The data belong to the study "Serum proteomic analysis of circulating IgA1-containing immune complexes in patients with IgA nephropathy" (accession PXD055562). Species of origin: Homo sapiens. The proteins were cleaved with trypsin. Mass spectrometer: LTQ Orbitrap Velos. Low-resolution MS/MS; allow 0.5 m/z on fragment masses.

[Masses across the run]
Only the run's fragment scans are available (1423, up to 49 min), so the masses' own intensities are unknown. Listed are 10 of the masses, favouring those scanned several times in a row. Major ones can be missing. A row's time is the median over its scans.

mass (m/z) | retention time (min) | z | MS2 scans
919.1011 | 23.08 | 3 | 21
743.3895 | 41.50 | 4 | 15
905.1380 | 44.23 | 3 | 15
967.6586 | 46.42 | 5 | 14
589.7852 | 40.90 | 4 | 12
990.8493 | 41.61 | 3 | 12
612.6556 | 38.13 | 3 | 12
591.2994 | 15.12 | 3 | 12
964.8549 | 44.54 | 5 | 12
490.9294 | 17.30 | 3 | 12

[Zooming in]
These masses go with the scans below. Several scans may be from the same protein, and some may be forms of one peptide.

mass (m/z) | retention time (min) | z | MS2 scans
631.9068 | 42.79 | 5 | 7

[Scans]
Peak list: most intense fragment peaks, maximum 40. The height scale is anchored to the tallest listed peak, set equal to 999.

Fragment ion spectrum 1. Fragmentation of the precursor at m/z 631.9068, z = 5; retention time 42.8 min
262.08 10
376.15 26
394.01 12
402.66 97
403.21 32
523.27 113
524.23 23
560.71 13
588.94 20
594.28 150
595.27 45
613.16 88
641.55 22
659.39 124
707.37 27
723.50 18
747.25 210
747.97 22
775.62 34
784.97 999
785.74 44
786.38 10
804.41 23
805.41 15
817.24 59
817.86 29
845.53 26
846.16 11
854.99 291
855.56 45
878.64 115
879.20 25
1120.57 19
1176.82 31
Best match: VAAEDWKKGETFSC[+45.9877]M[+15.9949]VGHEALPLAFTQK
P(correct): 80%
Protein: Immunoglobulin heavy constant alpha 2 (IGHA2, P01877) (or a close relative), if the peptide is right
Matched peaks: 784.97 b21^3, 854.99 b23^3, 747.25 b20^3, 594.28 y5, 878.64 b24^3, 523.27 y4, 402.66 y7^2, 595.27 y5 13C, 1176.82 b21^2, 707.37 y6, 376.15 y3, 804.41 y7, 524.23 y4 13C, 805.41 y7 13C

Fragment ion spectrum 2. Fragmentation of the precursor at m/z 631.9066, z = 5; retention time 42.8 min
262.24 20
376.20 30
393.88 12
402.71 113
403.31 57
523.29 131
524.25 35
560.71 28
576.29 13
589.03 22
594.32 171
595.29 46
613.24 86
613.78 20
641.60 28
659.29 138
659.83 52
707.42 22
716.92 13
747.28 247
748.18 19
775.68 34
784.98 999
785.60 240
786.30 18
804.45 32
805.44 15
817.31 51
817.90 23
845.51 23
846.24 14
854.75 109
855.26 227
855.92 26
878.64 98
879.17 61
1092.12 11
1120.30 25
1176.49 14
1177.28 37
Best match: VAAEDWKKGETFSC[+45.9877]M[+15.9949]VGHEALPLAFTQK
P(correct): 85%
Protein: Immunoglobulin heavy constant alpha 2 (IGHA2, P01877) (or a close relative)
Matched peaks: 784.98 b21^3, 747.28 b20^3, 594.32 y5, 523.29 y4, 402.71 y7^2, 854.75 b23^3, 878.64 b24^3, 595.29 y5 13C, 524.25 y4 13C, 804.45 y7, 376.20 y3, 1120.30 b20^2, 707.42 y6, 262.24 y4^2, 805.44 y7 13C

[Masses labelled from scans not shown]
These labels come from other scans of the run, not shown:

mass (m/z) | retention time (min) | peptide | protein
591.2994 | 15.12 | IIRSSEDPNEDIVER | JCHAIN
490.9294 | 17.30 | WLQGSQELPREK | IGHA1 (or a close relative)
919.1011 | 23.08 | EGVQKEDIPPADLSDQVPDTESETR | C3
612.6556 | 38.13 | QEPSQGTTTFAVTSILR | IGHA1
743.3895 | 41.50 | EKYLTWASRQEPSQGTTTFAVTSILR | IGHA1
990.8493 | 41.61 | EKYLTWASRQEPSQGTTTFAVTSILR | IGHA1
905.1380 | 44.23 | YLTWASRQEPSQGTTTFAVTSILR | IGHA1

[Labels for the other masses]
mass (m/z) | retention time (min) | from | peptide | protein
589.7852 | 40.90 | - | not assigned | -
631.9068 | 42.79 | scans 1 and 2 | VAAEDWKKGETFSC[+45.9877]M[+15.9949]VGHEALPLAFTQK | IGHA2 (or a close relative)
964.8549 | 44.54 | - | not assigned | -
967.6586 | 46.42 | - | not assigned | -